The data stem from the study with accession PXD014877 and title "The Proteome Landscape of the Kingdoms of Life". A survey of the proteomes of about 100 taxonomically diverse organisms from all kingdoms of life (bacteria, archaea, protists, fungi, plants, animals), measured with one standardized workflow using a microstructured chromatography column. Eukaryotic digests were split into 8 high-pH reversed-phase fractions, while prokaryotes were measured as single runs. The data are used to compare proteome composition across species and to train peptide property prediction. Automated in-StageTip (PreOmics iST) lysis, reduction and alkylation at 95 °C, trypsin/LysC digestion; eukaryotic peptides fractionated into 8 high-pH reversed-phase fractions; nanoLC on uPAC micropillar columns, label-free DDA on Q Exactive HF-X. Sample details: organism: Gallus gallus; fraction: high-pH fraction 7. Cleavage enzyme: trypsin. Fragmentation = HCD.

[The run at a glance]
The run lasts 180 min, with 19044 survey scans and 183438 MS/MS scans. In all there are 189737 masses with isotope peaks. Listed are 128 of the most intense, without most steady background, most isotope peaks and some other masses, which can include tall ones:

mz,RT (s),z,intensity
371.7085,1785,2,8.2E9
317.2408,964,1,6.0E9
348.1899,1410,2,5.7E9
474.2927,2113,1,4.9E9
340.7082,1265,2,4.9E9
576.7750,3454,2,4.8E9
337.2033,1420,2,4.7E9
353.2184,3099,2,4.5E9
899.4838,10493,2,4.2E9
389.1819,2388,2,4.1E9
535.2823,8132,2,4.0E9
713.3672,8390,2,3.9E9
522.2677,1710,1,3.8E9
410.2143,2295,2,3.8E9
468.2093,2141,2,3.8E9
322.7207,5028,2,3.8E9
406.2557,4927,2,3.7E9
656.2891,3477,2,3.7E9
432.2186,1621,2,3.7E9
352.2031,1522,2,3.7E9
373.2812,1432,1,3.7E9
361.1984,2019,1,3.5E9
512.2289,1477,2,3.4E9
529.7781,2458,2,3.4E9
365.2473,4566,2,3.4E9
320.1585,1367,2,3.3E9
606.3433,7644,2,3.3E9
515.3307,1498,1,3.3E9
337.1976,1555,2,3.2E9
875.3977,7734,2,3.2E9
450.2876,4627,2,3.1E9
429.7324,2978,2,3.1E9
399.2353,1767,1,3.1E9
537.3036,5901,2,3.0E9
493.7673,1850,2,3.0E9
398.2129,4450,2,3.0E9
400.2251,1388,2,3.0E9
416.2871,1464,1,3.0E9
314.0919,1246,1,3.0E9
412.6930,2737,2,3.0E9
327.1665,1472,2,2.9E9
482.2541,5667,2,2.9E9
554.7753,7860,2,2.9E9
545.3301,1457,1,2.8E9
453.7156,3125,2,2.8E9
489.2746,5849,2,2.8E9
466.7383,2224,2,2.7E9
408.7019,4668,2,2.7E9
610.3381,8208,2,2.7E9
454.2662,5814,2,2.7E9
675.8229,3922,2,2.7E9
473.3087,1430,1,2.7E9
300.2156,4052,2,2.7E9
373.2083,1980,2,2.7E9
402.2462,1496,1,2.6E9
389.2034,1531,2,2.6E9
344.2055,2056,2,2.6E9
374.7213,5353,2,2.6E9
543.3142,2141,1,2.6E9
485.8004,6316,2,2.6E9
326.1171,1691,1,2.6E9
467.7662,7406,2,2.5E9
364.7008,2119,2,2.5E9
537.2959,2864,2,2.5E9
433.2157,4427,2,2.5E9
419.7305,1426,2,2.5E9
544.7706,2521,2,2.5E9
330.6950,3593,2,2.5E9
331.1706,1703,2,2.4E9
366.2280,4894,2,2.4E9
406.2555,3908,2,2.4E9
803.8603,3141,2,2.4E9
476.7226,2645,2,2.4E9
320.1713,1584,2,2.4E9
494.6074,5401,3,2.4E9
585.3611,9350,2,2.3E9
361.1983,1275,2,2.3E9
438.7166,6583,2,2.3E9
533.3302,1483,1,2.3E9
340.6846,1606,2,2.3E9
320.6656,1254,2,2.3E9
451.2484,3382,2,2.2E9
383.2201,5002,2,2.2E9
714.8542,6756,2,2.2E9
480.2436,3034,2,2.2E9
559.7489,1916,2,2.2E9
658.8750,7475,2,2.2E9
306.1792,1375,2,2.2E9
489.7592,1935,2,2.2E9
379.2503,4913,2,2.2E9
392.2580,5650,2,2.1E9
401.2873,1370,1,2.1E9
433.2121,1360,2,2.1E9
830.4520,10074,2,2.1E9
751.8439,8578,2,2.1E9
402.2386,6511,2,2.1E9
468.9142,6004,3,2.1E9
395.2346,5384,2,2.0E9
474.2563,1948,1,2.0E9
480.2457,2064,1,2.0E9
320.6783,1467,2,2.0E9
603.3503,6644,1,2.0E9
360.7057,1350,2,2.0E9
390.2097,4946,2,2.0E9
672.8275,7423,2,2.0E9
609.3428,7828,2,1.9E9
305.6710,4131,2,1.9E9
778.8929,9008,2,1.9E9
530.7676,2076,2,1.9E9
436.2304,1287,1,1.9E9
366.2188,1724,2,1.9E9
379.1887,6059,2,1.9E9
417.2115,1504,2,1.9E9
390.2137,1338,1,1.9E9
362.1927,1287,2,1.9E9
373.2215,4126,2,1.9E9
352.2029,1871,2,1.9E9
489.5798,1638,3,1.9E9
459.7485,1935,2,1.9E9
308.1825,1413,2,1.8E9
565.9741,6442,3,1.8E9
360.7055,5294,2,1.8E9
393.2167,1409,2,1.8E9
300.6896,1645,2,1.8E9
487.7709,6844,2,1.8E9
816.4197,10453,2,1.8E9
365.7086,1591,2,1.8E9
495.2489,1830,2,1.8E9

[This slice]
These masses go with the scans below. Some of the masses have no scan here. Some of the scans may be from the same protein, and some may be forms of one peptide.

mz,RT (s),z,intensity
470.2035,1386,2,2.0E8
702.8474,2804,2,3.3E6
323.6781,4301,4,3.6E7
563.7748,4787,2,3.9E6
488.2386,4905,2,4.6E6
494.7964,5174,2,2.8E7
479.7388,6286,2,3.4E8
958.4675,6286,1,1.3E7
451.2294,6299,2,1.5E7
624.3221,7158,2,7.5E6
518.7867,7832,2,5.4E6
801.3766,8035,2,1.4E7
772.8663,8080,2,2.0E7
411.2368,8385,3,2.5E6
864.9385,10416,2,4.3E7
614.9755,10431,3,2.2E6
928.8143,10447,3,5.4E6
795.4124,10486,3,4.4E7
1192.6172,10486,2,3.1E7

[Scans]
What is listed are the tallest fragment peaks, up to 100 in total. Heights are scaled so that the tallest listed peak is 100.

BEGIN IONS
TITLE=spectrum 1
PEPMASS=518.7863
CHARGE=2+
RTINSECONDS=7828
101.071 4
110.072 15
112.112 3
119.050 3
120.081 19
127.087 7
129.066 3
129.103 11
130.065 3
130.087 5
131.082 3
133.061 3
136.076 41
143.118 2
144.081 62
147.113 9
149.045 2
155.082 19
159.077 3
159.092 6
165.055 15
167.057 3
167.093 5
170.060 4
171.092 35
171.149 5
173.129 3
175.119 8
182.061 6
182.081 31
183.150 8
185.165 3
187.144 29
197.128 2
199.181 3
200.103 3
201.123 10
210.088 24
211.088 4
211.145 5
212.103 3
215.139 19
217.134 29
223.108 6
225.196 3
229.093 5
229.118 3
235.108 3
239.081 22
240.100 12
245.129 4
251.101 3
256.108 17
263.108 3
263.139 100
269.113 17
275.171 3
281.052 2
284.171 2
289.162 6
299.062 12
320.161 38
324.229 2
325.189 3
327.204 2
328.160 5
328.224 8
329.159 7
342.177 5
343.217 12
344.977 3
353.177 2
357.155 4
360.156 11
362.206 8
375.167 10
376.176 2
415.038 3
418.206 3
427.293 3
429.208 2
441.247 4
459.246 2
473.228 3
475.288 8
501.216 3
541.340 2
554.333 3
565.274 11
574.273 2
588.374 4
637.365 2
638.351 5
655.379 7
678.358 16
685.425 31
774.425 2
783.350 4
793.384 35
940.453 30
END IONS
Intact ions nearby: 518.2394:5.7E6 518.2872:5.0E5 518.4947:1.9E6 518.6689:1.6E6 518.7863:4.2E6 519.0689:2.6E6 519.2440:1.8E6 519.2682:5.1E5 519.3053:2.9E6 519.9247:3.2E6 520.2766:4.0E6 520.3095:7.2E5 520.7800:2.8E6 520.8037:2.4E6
Putative peptide: TLIVNNLSY - 95%
Protein: Nucleolin (NCL, P15771)
Labelled peaks: 136.076 imm(Y), 182.081 y1, 187.144 a2, 215.139 b2, 269.113 y2, 328.224 b3, 655.379 b6, 638.351 b6-NH3, 251.101 y2-H2O, 427.293 b4, 541.340 b5, 197.128 b2-H2O, 637.365 b6-H2O

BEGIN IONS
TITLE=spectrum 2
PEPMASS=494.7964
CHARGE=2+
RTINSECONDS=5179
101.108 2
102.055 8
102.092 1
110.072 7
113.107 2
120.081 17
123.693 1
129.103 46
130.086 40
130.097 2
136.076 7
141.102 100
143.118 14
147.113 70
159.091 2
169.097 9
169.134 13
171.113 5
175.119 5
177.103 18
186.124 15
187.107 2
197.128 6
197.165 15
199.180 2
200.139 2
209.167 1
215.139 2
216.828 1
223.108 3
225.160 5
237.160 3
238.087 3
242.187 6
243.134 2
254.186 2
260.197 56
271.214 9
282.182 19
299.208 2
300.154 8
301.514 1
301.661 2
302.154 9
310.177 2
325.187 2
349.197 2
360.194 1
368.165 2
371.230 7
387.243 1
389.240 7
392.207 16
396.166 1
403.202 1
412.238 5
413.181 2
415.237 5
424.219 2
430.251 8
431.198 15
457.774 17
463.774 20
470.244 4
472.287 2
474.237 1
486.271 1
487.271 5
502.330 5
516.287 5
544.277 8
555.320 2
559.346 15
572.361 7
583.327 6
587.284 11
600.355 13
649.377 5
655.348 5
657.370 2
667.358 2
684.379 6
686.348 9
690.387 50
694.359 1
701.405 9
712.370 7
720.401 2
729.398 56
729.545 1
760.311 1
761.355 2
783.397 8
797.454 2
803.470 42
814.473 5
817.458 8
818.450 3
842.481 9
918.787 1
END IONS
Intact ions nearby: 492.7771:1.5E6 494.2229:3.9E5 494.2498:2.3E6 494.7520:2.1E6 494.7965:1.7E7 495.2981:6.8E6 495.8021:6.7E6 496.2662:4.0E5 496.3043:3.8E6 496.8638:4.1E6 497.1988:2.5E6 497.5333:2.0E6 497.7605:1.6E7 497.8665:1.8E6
Putative peptide: K[+57.0215]LMGLEIK - 65%; or [+57.0215]-KLMGLEIK - 25%
These differ only in where the modification sits.
Protein: Nucleolin (NCL, P15771) (or a close relative)
Labelled peaks (first sequence): 147.113 y1, 260.197 y2, 729.398 b6, 690.387 y6, 129.103 y1-H2O, 803.470 y7, 130.086 y1-NH3, 282.182 b2-NH3, 431.198 int MGLE, 559.346 y5, 143.118 int GL-CO, 600.355 b5, 701.405 a6, 842.481 b7, 302.154 int LMG, 271.214 a2, 300.154 int GLE, 102.055 imm(E), 430.251 b3, 389.240 y3, 371.230 y3-H2O, 572.361 a5, 712.370 b6-NH3, 242.187 y2-H2O, 583.327 b5-NH3, 412.238 b3-H2O, 487.271 b4, 415.237 int LMGL, 171.113 int GL, 470.244 b4-NH3, 299.208 b2, 215.139 int LE-CO, 101.108 imm(K), 243.134 int LE

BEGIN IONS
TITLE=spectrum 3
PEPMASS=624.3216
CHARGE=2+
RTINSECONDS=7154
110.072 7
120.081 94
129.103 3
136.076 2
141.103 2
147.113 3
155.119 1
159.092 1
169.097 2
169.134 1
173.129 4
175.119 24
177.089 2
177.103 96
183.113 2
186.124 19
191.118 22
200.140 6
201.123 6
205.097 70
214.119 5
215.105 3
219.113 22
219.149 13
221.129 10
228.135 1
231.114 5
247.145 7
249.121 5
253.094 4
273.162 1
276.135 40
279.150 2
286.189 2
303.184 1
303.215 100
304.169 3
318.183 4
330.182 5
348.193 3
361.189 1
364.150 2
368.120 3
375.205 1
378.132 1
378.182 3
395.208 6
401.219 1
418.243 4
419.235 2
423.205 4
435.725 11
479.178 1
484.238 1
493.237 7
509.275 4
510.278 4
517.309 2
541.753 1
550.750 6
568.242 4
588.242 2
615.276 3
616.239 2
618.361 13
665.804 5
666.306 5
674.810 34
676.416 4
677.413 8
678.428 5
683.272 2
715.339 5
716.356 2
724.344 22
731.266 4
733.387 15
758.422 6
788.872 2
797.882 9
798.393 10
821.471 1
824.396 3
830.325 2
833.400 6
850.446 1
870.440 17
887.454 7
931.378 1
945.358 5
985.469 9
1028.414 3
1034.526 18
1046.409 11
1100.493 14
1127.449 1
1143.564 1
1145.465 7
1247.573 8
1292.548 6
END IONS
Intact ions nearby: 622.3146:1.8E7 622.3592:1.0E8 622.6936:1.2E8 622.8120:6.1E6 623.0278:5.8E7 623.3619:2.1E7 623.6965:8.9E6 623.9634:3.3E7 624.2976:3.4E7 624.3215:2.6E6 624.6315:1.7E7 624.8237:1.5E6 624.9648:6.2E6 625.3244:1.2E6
Putative peptide: unassigned

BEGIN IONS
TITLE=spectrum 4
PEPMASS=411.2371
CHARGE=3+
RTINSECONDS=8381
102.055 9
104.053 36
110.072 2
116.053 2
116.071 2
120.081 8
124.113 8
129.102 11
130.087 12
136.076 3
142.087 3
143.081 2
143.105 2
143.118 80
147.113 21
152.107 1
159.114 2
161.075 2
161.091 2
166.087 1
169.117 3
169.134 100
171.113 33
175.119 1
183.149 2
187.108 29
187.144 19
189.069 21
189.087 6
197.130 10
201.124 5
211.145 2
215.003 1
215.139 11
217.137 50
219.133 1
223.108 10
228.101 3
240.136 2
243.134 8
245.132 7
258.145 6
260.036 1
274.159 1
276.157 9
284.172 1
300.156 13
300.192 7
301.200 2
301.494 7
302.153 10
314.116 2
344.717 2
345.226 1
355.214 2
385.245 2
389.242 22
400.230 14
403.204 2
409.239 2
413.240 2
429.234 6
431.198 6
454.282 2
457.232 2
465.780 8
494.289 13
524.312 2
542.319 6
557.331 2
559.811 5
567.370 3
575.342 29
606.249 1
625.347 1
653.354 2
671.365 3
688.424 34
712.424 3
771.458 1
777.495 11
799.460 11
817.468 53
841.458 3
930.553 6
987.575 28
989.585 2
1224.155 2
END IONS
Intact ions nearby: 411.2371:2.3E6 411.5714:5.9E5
Putative peptide: LMGLEIK[+58.0055]LEK - 75%
Protein: Nucleolin (NCL, P15771), if the peptide is right
Labelled peaks: 143.118 int GL-CO, 817.468 y6, 217.137 a2, 104.053 imm(M), 688.424 y5, 171.113 int GL, 575.342 y4, 987.575 y8, 389.242 y3, 147.113 y1, 189.069 int MG, 400.230 y6-H2O²⁺, 494.289 y8²⁺, 300.156 int GLE, 130.087 y1-NH3, 129.102 y1-H2O, 799.460 y6-H2O, 215.139 int LE-CO, 302.153 b3, 276.157 y2, 102.055 imm(E), 465.780 y7²⁺, 243.134 int LE, 300.192 int IK[+58.0055], 245.132 b2, 429.234 int EIK[+58.0055], 542.319 int LEIK[+58.0055], 431.198 int MGLE, 258.145 y2-H2O, 930.553 y7, 559.811 y9²⁺, 161.075 int MG-CO, 557.331 y4-H2O, 344.717 y5²⁺, 413.240 int GLEI, 409.239 y6²⁺, 274.159 a3

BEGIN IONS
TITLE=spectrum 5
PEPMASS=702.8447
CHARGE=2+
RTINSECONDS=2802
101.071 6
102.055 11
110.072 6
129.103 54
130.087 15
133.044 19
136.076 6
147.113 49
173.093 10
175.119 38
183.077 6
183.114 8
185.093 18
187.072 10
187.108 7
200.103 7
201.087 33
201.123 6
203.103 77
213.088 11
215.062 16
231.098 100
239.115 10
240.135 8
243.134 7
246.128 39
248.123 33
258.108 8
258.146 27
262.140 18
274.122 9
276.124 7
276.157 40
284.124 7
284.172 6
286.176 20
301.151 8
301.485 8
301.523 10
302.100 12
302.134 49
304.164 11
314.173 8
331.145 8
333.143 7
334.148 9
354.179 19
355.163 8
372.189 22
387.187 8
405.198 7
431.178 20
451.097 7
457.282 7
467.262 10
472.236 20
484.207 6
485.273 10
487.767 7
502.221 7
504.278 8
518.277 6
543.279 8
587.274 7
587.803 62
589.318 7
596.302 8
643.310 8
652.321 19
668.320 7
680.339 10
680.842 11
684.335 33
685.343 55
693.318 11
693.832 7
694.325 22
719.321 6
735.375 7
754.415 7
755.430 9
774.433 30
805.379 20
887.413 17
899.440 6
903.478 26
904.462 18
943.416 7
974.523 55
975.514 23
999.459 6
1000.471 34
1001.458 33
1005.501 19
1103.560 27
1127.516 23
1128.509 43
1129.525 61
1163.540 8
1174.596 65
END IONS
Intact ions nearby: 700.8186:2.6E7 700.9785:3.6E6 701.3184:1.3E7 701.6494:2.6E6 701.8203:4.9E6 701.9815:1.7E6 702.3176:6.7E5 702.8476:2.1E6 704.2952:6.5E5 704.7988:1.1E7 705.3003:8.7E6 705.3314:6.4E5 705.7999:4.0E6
Putative peptide: TEAEAEK[+57.0215]ALEEK - 75%
Protein: Nucleolin (NCL, P15771), if the peptide is right
Labelled peaks: 231.098 b2, 203.103 a2, 1174.596 y10, 587.803 y10²⁺, 1129.525 b10, 974.523 y8, 129.103 y1-H2O, 302.134 b3, 147.113 y1, 276.157 y2, 201.087 int EA, 774.433 y6, 258.146 y2-H2O, 1103.560 y9, 903.478 y7, 694.325 prec-NH3²⁺, 431.178 b4, 652.321 y11²⁺, 887.413 b8, 130.087 y1-NH3, 213.088 b2-H2O, 102.055 imm(E), 173.093 int EA-CO, 643.310 y11-H2O²⁺, 543.279 y9-H2O²⁺, 314.173 int ALE, 387.187 y3-H2O, 405.198 y3, 284.124 b3-H2O, 693.832 prec-H2O²⁺, 502.221 b5, 487.767 y8²⁺, 243.134 int LE, 589.318 y5, 484.207 b5-H2O, 518.277 y4, 183.077 int EA-H2O

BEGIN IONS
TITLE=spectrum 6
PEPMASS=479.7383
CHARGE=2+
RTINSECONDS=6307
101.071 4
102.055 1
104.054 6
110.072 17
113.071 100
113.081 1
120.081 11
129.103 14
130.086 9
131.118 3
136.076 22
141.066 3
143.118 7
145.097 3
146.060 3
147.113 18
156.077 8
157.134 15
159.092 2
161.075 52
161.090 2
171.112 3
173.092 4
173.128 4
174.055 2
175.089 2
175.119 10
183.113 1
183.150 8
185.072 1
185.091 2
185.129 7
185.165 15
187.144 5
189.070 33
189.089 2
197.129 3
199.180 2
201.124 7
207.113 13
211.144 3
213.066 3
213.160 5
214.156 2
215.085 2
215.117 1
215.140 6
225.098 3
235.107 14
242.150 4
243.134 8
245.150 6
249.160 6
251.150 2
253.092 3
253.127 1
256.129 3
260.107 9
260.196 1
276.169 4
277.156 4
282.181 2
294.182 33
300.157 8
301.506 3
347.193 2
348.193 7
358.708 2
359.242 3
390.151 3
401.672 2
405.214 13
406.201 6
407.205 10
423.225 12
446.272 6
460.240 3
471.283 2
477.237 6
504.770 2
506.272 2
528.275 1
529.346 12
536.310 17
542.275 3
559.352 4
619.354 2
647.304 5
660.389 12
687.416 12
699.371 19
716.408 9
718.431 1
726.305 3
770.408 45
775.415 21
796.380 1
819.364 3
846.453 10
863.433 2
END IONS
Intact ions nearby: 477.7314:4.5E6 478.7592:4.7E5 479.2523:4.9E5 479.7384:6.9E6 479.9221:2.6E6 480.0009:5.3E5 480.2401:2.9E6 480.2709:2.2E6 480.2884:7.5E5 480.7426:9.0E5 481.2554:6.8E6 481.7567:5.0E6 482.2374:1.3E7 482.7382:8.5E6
Putative peptide: GMAYIEFK - 99%
Protein: Nucleolin (NCL, P15771)
Labelled peaks: 161.075 a2, 770.408 y6, 294.182 y2, 189.070 b2, 136.076 imm(Y), 699.371 y5, 147.113 y1, 536.310 y4, 129.103 y1-H2O, 405.214 y3-H2O, 423.225 y3, 120.081 imm(F), 130.086 y1-NH3, 260.107 b3, 348.193 int AYI, 406.201 y3-NH3, 477.237 int AYIE, 104.054 imm(M), 277.156 y2-NH3, 276.169 y2-H2O, 102.055 imm(E)

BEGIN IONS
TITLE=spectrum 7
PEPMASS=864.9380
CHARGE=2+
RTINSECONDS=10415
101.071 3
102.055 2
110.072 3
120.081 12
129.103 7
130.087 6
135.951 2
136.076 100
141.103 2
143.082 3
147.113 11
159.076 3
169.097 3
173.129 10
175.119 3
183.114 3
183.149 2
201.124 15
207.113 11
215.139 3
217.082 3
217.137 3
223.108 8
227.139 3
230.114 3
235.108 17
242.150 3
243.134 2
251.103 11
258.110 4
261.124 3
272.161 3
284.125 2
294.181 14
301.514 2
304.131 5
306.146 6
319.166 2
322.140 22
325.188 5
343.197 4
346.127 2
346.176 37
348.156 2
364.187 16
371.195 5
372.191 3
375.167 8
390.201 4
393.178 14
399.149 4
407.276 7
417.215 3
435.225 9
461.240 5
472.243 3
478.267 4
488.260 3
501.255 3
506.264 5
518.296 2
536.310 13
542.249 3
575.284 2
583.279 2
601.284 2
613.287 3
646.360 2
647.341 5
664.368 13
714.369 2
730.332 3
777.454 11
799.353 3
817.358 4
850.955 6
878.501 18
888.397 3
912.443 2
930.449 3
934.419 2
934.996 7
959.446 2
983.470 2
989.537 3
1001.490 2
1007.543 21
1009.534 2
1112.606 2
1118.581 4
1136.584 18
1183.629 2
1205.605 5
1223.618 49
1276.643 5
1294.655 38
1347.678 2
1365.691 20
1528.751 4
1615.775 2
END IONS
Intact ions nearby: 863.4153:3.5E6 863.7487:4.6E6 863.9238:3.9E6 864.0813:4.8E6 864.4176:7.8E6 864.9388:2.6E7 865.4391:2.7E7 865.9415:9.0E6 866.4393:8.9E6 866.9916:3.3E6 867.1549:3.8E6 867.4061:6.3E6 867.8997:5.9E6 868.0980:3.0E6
Putative peptide: LSYAASEETLQELFK - 99%
Protein: Nucleolin (NCL, P15771)
Labelled peaks: 136.076 imm(Y), 1223.618 y10, 1294.655 y11, 346.176 b3-H2O, 322.140 int SYA, 1007.543 y8, 1365.691 y12, 878.501 y7, 1136.584 y9, 235.108 int YA, 364.187 b3, 201.124 b2, 393.178 int SYAA, 294.181 y2, 664.368 y5, 536.310 y4, 120.081 imm(F), 207.113 int YA-CO, 147.113 y1, 251.103 int SY, 777.454 y6, 173.129 a2, 435.225 b4, 223.108 int SY-CO, 129.103 y1-H2O, 130.087 y1-NH3, 306.146 int YAA, 647.341 y5-NH3, 371.195 int LQE, 304.131 int SYA-H2O, 325.188 int TLQ-H2O, 1276.643 y11-H2O, 506.264 b5, 1205.605 y10-H2O, 478.267 a5, 343.197 int TLQ, 1118.581 y9-H2O, 258.110 int QE, 1528.751 y13, 390.201 int ELF, 472.243 int ETLQ, 183.114 b2-H2O, 217.082 int SE, 417.215 b4-H2O, 372.191 int ELF-H2O, 242.150 int LQ, 159.076 int AS, 215.139 int TL, 989.537 y8-H2O, 143.082 int AA, 230.114 int AAS, 101.071 imm(Q), 346.127 int SEE, 102.055 imm(E), 1615.775 y14, 575.284 b6-H2O, 518.296 y4-H2O, 1347.678 y12-H2O, 646.360 y5-H2O, 243.134 int EL, 934.419 b9-H2O

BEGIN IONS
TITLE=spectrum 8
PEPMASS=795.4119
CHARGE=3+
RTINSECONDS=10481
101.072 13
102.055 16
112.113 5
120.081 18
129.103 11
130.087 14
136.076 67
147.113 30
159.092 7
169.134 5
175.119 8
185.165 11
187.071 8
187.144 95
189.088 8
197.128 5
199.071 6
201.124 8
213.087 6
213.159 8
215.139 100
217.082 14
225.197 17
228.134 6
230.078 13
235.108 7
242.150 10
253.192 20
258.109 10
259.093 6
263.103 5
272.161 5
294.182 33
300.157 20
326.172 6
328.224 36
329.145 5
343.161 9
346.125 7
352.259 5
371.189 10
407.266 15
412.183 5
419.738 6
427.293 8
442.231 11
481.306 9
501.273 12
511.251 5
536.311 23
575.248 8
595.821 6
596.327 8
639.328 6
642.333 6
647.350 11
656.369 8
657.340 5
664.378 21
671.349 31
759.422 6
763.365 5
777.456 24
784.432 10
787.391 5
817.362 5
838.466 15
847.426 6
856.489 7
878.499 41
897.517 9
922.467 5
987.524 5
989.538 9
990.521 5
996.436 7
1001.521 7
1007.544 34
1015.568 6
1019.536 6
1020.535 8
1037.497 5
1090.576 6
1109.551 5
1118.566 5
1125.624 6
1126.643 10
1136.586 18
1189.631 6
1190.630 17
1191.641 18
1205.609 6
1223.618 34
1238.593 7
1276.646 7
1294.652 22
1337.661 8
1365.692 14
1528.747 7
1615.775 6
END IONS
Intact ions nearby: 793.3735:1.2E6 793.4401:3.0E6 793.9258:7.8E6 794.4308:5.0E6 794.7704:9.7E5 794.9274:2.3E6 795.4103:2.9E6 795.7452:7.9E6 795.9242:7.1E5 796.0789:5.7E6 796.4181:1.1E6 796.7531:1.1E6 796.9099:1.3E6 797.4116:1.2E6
Compared with scan 7, the neutral mass is about 655.35 Da heavier. The peaks in common include scan 7's y7, y8, y9, y10, y11, y12, y13 and y14. Moved by the same mass: that scan's b2 to 856.489 (b8 here), b3 to 1019.536 (b9 here), b4 to 1090.576 (b10 here).
Putative peptide: TLIVNN[+0.9840]LSYAASEETLQELFK - 55%; or TLIVN[+0.9840]NLSYAASEETLQELFK - 45%
These differ only in where the modification sits.
Protein: Nucleolin (NCL, P15771)
Labelled peaks (first sequence): 215.139 b2, 187.144 a2, 136.076 imm(Y), 878.499 y7, 328.224 b3, 1007.544 y8, 1223.618 y10, 294.182 y2, 147.113 y1, 777.456 y6, 536.311 y4, 1294.652 y11, 120.081 imm(F), 1136.586 y9, 102.055 imm(E), 407.266 y3, 838.466 b8-H2O, 217.082 int SE, 1365.692 y12, 130.087 y1-NH3, 230.078 int NN[+0.9840], 101.072 imm(Q), 129.103 y1-H2O, 185.165 int IV-CO, 442.231 int IVNN[+0.9840], 258.109 int QE, 242.150 int LQ, 989.538 y8-H2O, 343.161 int NN[+0.9840]L, 427.293 b4, 213.159 int IV, 1020.535 b9 iso1, 201.124 int LS, 189.088 int SE-CO, 656.369 b6, 1528.747 y13, 346.125 int SEE, 1276.646 y11-H2O, 856.489 b8, 235.108 int YA, 1001.521 b9-H2O, 1019.536 b9, 1205.609 y10-H2O, 639.328 b6-NH3, 1615.775 y14, 199.071 int SE-H2O, 259.093 int EE, 1090.576 b10, 197.128 b2-H2O, 329.145 int VNN[+0.9840], 1118.566 y9-H2O, 990.521 y8-NH3

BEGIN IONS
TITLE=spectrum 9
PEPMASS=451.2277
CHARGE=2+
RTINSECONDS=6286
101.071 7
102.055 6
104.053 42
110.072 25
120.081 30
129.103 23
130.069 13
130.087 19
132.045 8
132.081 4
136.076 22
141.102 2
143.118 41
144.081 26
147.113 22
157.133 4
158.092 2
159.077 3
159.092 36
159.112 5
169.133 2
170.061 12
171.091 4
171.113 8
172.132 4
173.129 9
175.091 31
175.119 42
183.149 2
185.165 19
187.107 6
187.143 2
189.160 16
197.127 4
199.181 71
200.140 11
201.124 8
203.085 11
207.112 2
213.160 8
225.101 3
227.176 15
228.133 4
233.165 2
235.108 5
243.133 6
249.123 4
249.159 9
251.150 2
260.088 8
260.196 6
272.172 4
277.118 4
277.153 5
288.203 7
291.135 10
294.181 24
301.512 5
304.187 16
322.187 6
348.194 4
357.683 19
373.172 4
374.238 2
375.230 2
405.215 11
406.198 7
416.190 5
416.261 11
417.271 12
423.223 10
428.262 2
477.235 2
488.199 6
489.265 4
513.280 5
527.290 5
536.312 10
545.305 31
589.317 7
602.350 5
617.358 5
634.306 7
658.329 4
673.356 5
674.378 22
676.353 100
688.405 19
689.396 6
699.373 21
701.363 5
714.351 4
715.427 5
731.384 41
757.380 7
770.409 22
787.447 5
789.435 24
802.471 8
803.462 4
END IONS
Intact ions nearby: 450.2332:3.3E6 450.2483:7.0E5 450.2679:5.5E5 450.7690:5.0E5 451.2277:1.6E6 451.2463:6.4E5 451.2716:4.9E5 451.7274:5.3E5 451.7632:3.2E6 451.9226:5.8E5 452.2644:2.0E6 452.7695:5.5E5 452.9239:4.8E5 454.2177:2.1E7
Compared with scan 6, the neutral mass is about 57.02 Da lighter. Recurring here: scan 6's y1, y2, y3, y4, y5 and y6. Shifted by that mass: that scan's b3 to 203.085 (b2 here).
Putative peptide: MAYIEFK - 99%
Protein: Nucleolin (NCL, P15771)
Labelled peaks: 104.053 imm(M), 175.091 a2, 120.081 imm(F), 294.181 y2, 129.103 y1-H2O, 147.113 y1, 136.076 imm(Y), 770.409 y6, 699.373 y5, 130.087 y1-NH3, 405.215 y3-H2O, 203.085 b2, 536.312 y4, 423.223 y3, 406.198 y3-NH3, 102.055 imm(E), 277.153 y2-NH3, 348.194 int AYI, 477.235 int AYIE

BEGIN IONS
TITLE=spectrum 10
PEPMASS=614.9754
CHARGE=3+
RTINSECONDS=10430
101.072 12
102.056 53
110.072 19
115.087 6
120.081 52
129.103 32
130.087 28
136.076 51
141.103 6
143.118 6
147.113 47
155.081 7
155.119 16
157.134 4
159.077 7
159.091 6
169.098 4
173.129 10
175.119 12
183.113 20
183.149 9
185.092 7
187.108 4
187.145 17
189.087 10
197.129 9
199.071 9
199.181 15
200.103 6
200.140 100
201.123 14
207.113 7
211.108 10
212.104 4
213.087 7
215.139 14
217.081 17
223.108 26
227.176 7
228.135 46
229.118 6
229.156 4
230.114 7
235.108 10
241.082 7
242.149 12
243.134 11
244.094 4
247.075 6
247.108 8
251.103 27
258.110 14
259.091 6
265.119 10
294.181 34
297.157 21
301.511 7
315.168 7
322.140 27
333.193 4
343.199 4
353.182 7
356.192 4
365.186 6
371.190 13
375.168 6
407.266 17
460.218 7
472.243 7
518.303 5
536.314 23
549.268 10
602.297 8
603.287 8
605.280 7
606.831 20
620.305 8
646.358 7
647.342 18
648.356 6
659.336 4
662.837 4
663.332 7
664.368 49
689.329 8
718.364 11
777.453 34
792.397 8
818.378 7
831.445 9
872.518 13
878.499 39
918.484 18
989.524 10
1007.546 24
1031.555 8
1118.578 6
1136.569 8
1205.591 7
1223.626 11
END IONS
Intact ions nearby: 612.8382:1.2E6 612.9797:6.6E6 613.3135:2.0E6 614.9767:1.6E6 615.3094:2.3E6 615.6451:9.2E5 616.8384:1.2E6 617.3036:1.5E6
Relative to scan 7, this peptide measures about 114.04 Da heavier. Recurring here: scan 7's y1, y2, y4, y5, y6, y7, y8 and y10. Moved by the same mass: scan 7's b2 to 315.168 (b3 here), b4 to 549.268 (b5 here), b5 to 620.305 (b6 here).
Putative peptide: NLSYAASEETLQELFK - 99%
Protein: Nucleolin (NCL, P15771)
Labelled peaks: 200.140 a2, 102.056 imm(E), 120.081 imm(F), 136.076 imm(Y), 664.368 y5, 147.113 y1, 228.135 b2, 878.499 y7, 294.181 y2, 777.453 y6, 129.103 y1-H2O, 130.087 y1-NH3, 251.103 int SY, 322.140 int SYA, 223.108 int SY-CO, 1007.546 y8, 536.314 y4, 297.157 b3-H2O, 183.113 int LS-H2O, 647.342 y5-NH3, 187.145 int TL-CO, 217.081 int SE, 407.266 y3, 201.123 int LS, 215.139 int TL, 258.110 int QE, 371.190 int LQE, 242.149 int LQ, 101.072 imm(Q), 1223.626 y10, 243.134 int EL, 211.108 b2-NH3, 989.524 y8-H2O, 173.129 int LS-CO, 189.087 int SE-CO, 549.268 b5, 235.108 int YA, 199.071 int SE-H2O, 197.129 int TL-H2O, 620.305 b6, 689.329 b7-H2O, 602.297 b6-H2O, 472.243 int ETLQ, 646.358 y5-H2O, 460.218 b4-H2O, 207.113 int YA-CO, 241.082 int EE-H2O, 159.077 int AS, 230.114 int AAS, 353.182 int LQE-H2O, 315.168 b3, 259.091 int EE, 1118.578 y9-H2O, 518.303 y4-H2O, 212.104 int AAS-H2O, 343.199 int TLQ

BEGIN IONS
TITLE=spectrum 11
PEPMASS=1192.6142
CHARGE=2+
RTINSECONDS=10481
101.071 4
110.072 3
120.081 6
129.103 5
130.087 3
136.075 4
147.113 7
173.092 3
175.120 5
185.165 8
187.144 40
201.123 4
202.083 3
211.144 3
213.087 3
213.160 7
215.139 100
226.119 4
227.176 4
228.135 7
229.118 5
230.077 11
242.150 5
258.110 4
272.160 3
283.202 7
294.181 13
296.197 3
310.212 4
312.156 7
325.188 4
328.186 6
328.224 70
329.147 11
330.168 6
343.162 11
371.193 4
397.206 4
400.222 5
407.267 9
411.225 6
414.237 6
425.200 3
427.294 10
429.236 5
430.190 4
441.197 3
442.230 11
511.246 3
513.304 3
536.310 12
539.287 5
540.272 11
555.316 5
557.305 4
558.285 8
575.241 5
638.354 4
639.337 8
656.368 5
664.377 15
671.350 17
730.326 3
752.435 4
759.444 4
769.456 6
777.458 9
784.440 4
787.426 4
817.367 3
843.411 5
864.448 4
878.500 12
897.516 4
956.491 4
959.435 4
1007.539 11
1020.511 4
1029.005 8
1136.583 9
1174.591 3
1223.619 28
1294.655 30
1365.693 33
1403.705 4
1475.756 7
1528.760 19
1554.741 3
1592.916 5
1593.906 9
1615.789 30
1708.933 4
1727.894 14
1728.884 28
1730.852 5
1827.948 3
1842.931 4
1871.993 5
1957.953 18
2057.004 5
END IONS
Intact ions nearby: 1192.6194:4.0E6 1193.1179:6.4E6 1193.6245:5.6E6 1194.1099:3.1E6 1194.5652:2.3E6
Compared with scan 10, the neutral mass is about 541.31 Da heavier. The peaks in common include that scan's y2, y3, y4, y5, y6, y7, y8 and y10. Shifted by that mass: scan 10's b2 to 769.456 (b7 here).
Putative peptide: TLIVN[+0.9840]NLSYAASEETLQELFK - 75%; or TLIVNN[+0.9840]LSYAASEETLQELFK - 20%
These differ only in where the modification sits.
Protein: Nucleolin (NCL, P15771)
Labelled peaks (first sequence): 215.139 b2, 328.224 b3, 187.144 a2, 1365.693 y12, 1615.789 y14, 1294.655 y11, 1728.884 y15, 1223.619 y10, 1528.760 y13, 1957.953 y17, 664.377 y5, 294.181 y2, 536.310 y4, 878.500 y7, 442.230 int IVN[+0.9840]N, 1007.539 y8, 230.077 int N[+0.9840]N, 329.147 int VN[+0.9840]N, 343.162 int N[+0.9840]NL, 427.294 b4, 777.458 y6, 1136.583 y9, 407.267 y3, 185.165 int IV-CO, 1029.005 y18²⁺, 639.337 b6-NH3, 147.113 y1, 213.160 int IV, 228.135 int NL, 769.456 b7, 120.081 imm(F), 328.186 int IVN[+0.9840], 129.103 y1-H2O, 2057.004 y18, 656.368 b6, 242.150 int LQ, 1842.931 y16, 101.071 imm(Q), 201.123 int LS, 136.075 imm(Y), 638.354 b6-H2O, 227.176 int LI, 258.110 int QE, 310.212 b3-H2O, 1020.511 y18-NH3²⁺, 371.193 int LQE, 759.444 y6-H2O, 202.083 int N[+0.9840]N-CO, 130.087 y1-NH3

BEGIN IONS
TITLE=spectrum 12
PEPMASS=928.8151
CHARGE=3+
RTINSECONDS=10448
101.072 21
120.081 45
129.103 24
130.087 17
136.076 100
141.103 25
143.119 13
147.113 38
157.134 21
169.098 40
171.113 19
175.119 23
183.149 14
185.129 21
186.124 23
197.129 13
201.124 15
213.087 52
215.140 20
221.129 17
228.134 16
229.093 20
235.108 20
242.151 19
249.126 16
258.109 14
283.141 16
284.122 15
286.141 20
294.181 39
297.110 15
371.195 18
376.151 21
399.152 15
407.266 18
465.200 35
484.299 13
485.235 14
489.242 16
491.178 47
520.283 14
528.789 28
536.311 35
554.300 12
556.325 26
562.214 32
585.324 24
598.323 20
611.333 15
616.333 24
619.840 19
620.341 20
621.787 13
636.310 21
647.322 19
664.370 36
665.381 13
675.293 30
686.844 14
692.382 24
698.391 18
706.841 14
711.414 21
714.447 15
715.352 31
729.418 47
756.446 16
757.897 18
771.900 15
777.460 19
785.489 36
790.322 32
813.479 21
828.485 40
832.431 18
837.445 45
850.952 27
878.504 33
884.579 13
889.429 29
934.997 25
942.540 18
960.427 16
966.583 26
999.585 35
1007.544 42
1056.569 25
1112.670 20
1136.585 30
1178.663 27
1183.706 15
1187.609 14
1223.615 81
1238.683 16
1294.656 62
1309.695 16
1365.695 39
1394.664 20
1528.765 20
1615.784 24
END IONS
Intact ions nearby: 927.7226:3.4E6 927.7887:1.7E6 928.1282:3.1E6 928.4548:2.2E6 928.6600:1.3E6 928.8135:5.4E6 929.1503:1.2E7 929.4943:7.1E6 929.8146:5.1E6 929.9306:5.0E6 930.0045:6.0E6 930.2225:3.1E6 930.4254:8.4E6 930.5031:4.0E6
Relative to scan 10, the neutral mass is about 941.52 Da heavier. Recurring here: scan 10's y2, y3, y4, y5, y6, y7, y8 and y10.
Putative peptide: ESK[+57.0215]TLIVNNLSYAASEETLQELFK - 65%; or E[+57.0215]SKTLIVNNLSYAASEETLQELFK - 5%
These differ only in where the modification sits.
Protein: Nucleolin (NCL, P15771), if the peptide is right
Labelled peaks (first sequence): 136.076 imm(Y), 1223.615 y10, 1294.656 y11, 729.418 b6, 120.081 imm(F), 1007.544 y8, 828.485 b7, 1365.695 y12, 294.181 y2, 147.113 y1, 664.370 y5, 536.311 y4, 878.504 y7, 1136.585 y9, 528.789 b9²⁺, 1056.569 b9, 1615.784 y14, 616.333 b5, 129.103 y1-H2O, 585.324 b10²⁺, 711.414 b6-H2O, 101.072 imm(Q), 1528.765 y13, 235.108 int YA, 229.093 int NN, 620.341 b11-NH3²⁺, 215.140 int TL, 598.323 b5-H2O, 619.840 b11-H2O²⁺, 777.460 y6, 242.151 int LQ, 371.195 int LQE, 942.540 b8, 407.266 y3, 130.087 y1-NH3, 228.134 int NL, 1238.683 b11-H2O, 201.124 int LS, 485.235 b4-H2O, 520.283 b9-NH3²⁺, 258.109 int QE, 197.129 int TL-H2O

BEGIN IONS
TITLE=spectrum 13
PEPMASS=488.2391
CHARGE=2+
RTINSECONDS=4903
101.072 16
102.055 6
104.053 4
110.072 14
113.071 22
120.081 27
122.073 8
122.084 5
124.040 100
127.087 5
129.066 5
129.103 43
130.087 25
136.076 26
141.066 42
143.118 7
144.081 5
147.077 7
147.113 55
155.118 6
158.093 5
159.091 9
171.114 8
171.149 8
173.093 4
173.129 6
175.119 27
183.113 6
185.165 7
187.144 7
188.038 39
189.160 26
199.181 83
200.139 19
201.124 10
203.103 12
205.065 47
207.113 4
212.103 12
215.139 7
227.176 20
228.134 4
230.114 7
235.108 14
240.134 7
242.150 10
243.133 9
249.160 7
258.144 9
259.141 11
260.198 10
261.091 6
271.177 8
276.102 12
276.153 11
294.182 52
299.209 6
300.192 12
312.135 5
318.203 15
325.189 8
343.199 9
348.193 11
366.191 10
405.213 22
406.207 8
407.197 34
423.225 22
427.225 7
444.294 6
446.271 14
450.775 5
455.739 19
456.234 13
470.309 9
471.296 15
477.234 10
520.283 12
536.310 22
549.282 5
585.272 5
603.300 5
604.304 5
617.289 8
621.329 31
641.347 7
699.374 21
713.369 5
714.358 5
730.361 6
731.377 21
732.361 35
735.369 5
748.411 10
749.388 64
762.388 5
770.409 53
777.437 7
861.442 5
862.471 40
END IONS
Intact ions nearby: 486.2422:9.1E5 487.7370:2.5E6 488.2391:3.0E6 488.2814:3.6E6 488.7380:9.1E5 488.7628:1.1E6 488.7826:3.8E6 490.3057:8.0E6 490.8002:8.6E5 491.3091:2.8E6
Putative peptide: GM[+15.9949]AYIEFK selected as M+1 - 99%
Protein: Nucleolin (NCL, P15771)
Labelled peaks: 147.113 y1, 770.409 y6, 294.182 y2, 205.065 b2, 129.103 y1-H2O, 141.066 b2-CH4SO, 120.081 imm(F), 136.076 imm(Y), 130.087 y1-NH3, 536.310 y4, 405.213 y3-H2O, 423.225 y3, 699.374 y5, 455.739 prec-CH4SO²⁺, 212.103 b3-CH4SO, 276.102 b3, 348.193 int AYI, 477.234 int AYIE, 102.055 imm(E), 104.053 imm(M)

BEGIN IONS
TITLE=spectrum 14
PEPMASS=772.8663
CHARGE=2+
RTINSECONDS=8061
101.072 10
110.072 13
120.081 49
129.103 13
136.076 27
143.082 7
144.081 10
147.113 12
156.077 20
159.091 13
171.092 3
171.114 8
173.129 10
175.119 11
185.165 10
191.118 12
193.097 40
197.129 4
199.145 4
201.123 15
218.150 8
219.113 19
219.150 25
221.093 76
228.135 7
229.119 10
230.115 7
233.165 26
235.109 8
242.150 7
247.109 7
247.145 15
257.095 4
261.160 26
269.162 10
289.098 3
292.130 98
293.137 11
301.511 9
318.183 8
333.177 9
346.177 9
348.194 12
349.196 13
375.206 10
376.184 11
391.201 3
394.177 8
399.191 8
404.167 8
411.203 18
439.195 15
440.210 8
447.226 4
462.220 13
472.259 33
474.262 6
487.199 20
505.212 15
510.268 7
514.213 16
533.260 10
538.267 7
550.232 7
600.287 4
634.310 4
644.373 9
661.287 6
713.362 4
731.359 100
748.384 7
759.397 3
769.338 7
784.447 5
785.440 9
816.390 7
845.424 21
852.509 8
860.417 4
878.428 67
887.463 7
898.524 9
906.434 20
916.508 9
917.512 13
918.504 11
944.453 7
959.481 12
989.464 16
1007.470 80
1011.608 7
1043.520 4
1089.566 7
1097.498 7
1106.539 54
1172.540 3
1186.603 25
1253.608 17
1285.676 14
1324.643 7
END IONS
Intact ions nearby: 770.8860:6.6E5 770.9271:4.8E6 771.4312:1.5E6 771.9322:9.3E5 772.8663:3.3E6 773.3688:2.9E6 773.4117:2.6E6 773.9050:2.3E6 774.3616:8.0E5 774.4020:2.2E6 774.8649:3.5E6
Putative peptide: GYAFVEFPTAEDAK - 99%
Protein: Nucleolin (NCL, P15771)
Labelled peaks: 731.359 y7, 292.130 b3, 1007.470 y9, 221.093 b2, 878.428 y8, 1106.539 y10, 120.081 imm(F), 193.097 a2, 136.076 imm(Y), 219.150 int FV-CO, 219.113 int AF, 411.203 a4, 1253.608 y11, 989.464 y9-H2O, 514.213 int PTAED, 439.195 b4, 201.123 y2-NH3, 247.145 int FV, 462.220 y4, 129.103 y1-H2O, 191.118 int AF-CO, 147.113 y1, 533.260 y5, 229.119 int VE, 333.177 y3, 346.177 int FPT, 318.183 int AFV, 218.150 y2, 399.191 int PTAE, 235.109 int YA, 1324.643 y12, 510.268 a5, 538.267 b5, 860.417 y8-H2O, 447.226 int AFVE, 634.310 y6

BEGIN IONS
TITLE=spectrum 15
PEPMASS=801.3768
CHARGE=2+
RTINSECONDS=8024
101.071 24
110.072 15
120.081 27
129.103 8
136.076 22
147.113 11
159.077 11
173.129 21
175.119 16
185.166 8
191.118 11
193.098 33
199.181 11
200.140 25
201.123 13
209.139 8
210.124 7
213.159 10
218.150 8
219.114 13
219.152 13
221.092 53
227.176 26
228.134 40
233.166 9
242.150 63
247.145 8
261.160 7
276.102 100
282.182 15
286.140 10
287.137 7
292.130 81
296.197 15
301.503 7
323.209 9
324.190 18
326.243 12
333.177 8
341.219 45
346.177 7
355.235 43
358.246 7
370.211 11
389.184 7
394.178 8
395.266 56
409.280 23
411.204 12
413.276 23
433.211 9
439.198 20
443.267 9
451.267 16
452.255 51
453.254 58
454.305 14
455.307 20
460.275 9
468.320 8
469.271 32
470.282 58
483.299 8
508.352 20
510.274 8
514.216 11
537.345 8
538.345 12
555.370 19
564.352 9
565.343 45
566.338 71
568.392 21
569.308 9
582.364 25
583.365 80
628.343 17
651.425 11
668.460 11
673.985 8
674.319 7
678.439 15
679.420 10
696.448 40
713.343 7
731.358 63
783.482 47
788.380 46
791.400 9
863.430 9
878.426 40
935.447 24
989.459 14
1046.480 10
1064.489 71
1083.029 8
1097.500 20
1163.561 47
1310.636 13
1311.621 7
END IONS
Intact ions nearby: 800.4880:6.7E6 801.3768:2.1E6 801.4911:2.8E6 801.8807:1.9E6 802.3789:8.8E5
Compared with scan 14, this peptide measures about 57.02 Da heavier. The peaks in common include scan 14's b2, b3, b4, y1, y2, y3, y7 and y8. Shifted by that mass: scan 14's y9 to 1064.489, y10 to 1163.561, y11 to 1310.636.
Putative peptide: GYAFVE[+57.0215]FPTAEDAK - 70%
Protein: Nucleolin (NCL, P15771), if the peptide is right
Labelled peaks: 292.130 b3, 1064.489 y9, 731.358 y7, 221.092 b2, 1163.561 y10, 878.426 y8, 193.098 a2, 120.081 imm(F), 200.140 y2-H2O, 136.076 imm(Y), 439.198 b4, 201.123 y2-NH3, 1310.636 y11, 411.204 a4, 514.216 int PTAED, 147.113 y1, 1046.480 y9-H2O, 433.211 int FVE[+57.0215], 333.177 y3, 129.103 y1-H2O, 218.150 y2, 713.343 y7-H2O, 346.177 int FPT

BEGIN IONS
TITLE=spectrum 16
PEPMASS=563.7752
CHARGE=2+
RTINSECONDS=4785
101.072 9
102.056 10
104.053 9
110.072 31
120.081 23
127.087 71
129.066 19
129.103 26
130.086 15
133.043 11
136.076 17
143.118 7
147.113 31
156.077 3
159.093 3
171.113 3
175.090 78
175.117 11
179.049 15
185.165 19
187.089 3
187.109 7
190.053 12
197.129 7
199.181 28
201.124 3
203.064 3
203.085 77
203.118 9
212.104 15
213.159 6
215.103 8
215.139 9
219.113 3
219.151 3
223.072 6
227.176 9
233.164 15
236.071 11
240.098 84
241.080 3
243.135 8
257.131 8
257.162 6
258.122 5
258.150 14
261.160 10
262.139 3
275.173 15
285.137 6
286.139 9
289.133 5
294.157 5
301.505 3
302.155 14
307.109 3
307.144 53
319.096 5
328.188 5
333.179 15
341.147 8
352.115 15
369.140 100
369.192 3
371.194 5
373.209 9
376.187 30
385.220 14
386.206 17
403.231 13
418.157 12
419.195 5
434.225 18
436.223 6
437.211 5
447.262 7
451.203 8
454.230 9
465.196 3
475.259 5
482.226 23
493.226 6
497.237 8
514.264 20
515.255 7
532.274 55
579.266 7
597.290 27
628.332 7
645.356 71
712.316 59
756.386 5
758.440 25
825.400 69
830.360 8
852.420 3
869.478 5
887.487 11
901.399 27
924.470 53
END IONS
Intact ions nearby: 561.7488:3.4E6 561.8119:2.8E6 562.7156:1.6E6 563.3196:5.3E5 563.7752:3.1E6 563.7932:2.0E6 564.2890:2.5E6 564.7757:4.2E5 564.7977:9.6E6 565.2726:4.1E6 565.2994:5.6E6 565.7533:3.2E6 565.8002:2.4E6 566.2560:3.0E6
Putative peptide: AMVIDYTGEK - 99%
Protein: Nucleolin (NCL, P15771)
Labelled peaks: 175.090 a2, 203.085 b2, 825.400 y7, 712.316 y6, 924.470 y8, 147.113 y1, 597.290 y5, 129.103 y1-H2O, 434.225 y4, 136.076 imm(Y), 130.086 y1-NH3, 333.179 y3, 302.155 b3, 102.056 imm(E), 104.053 imm(M), 454.230 y8-NH3²⁺, 328.188 int VID

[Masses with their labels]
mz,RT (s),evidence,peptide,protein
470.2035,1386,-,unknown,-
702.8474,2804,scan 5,TEAEAEK[+57.0215]ALEEK (uncertain),"NCL, if the peptide is right"
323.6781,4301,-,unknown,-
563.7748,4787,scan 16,AMVIDYTGEK,NCL
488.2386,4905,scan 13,GM[+15.9949]AYIEFK selected as M+1,NCL
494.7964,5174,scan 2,K[+57.0215]LMGLEIK (site uncertain),NCL (or a close relative)
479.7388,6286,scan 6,GMAYIEFK,NCL
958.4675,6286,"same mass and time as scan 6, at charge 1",GMAYIEFK,NCL
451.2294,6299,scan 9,MAYIEFK,NCL
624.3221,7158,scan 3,unknown,-
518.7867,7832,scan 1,TLIVNNLSY,NCL
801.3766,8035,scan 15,GYAFVE[+57.0215]FPTAEDAK (uncertain),"NCL, if the peptide is right"
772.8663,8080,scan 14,GYAFVEFPTAEDAK,NCL
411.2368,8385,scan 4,LMGLEIK[+58.0055]LEK (uncertain),"NCL, if the peptide is right"
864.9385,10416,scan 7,LSYAASEETLQELFK,NCL
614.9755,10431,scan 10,NLSYAASEETLQELFK,NCL
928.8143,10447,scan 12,ESK[+57.0215]TLIVNNLSYAASEETLQELFK (uncertain),"NCL, if the peptide is right"
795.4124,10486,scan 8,TLIVNN[+0.9840]LSYAASEETLQELFK (site uncertain),NCL
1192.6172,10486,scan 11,TLIVN[+0.9840]NLSYAASEETLQELFK (site uncertain),NCL

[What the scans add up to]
- Scans 1, 2, 6, 7, 8, 9, 10, 11, 13, 14 and 16: 9 peptides of Nucleolin (NCL, P15771). These scans cover residues 344-351, 409-416, 437-446, 462-482 and 499-512 of its 694 residues. 1 of the peptides could also come from a close relative. Scans 4, 5, 12 and 15 may belong here too.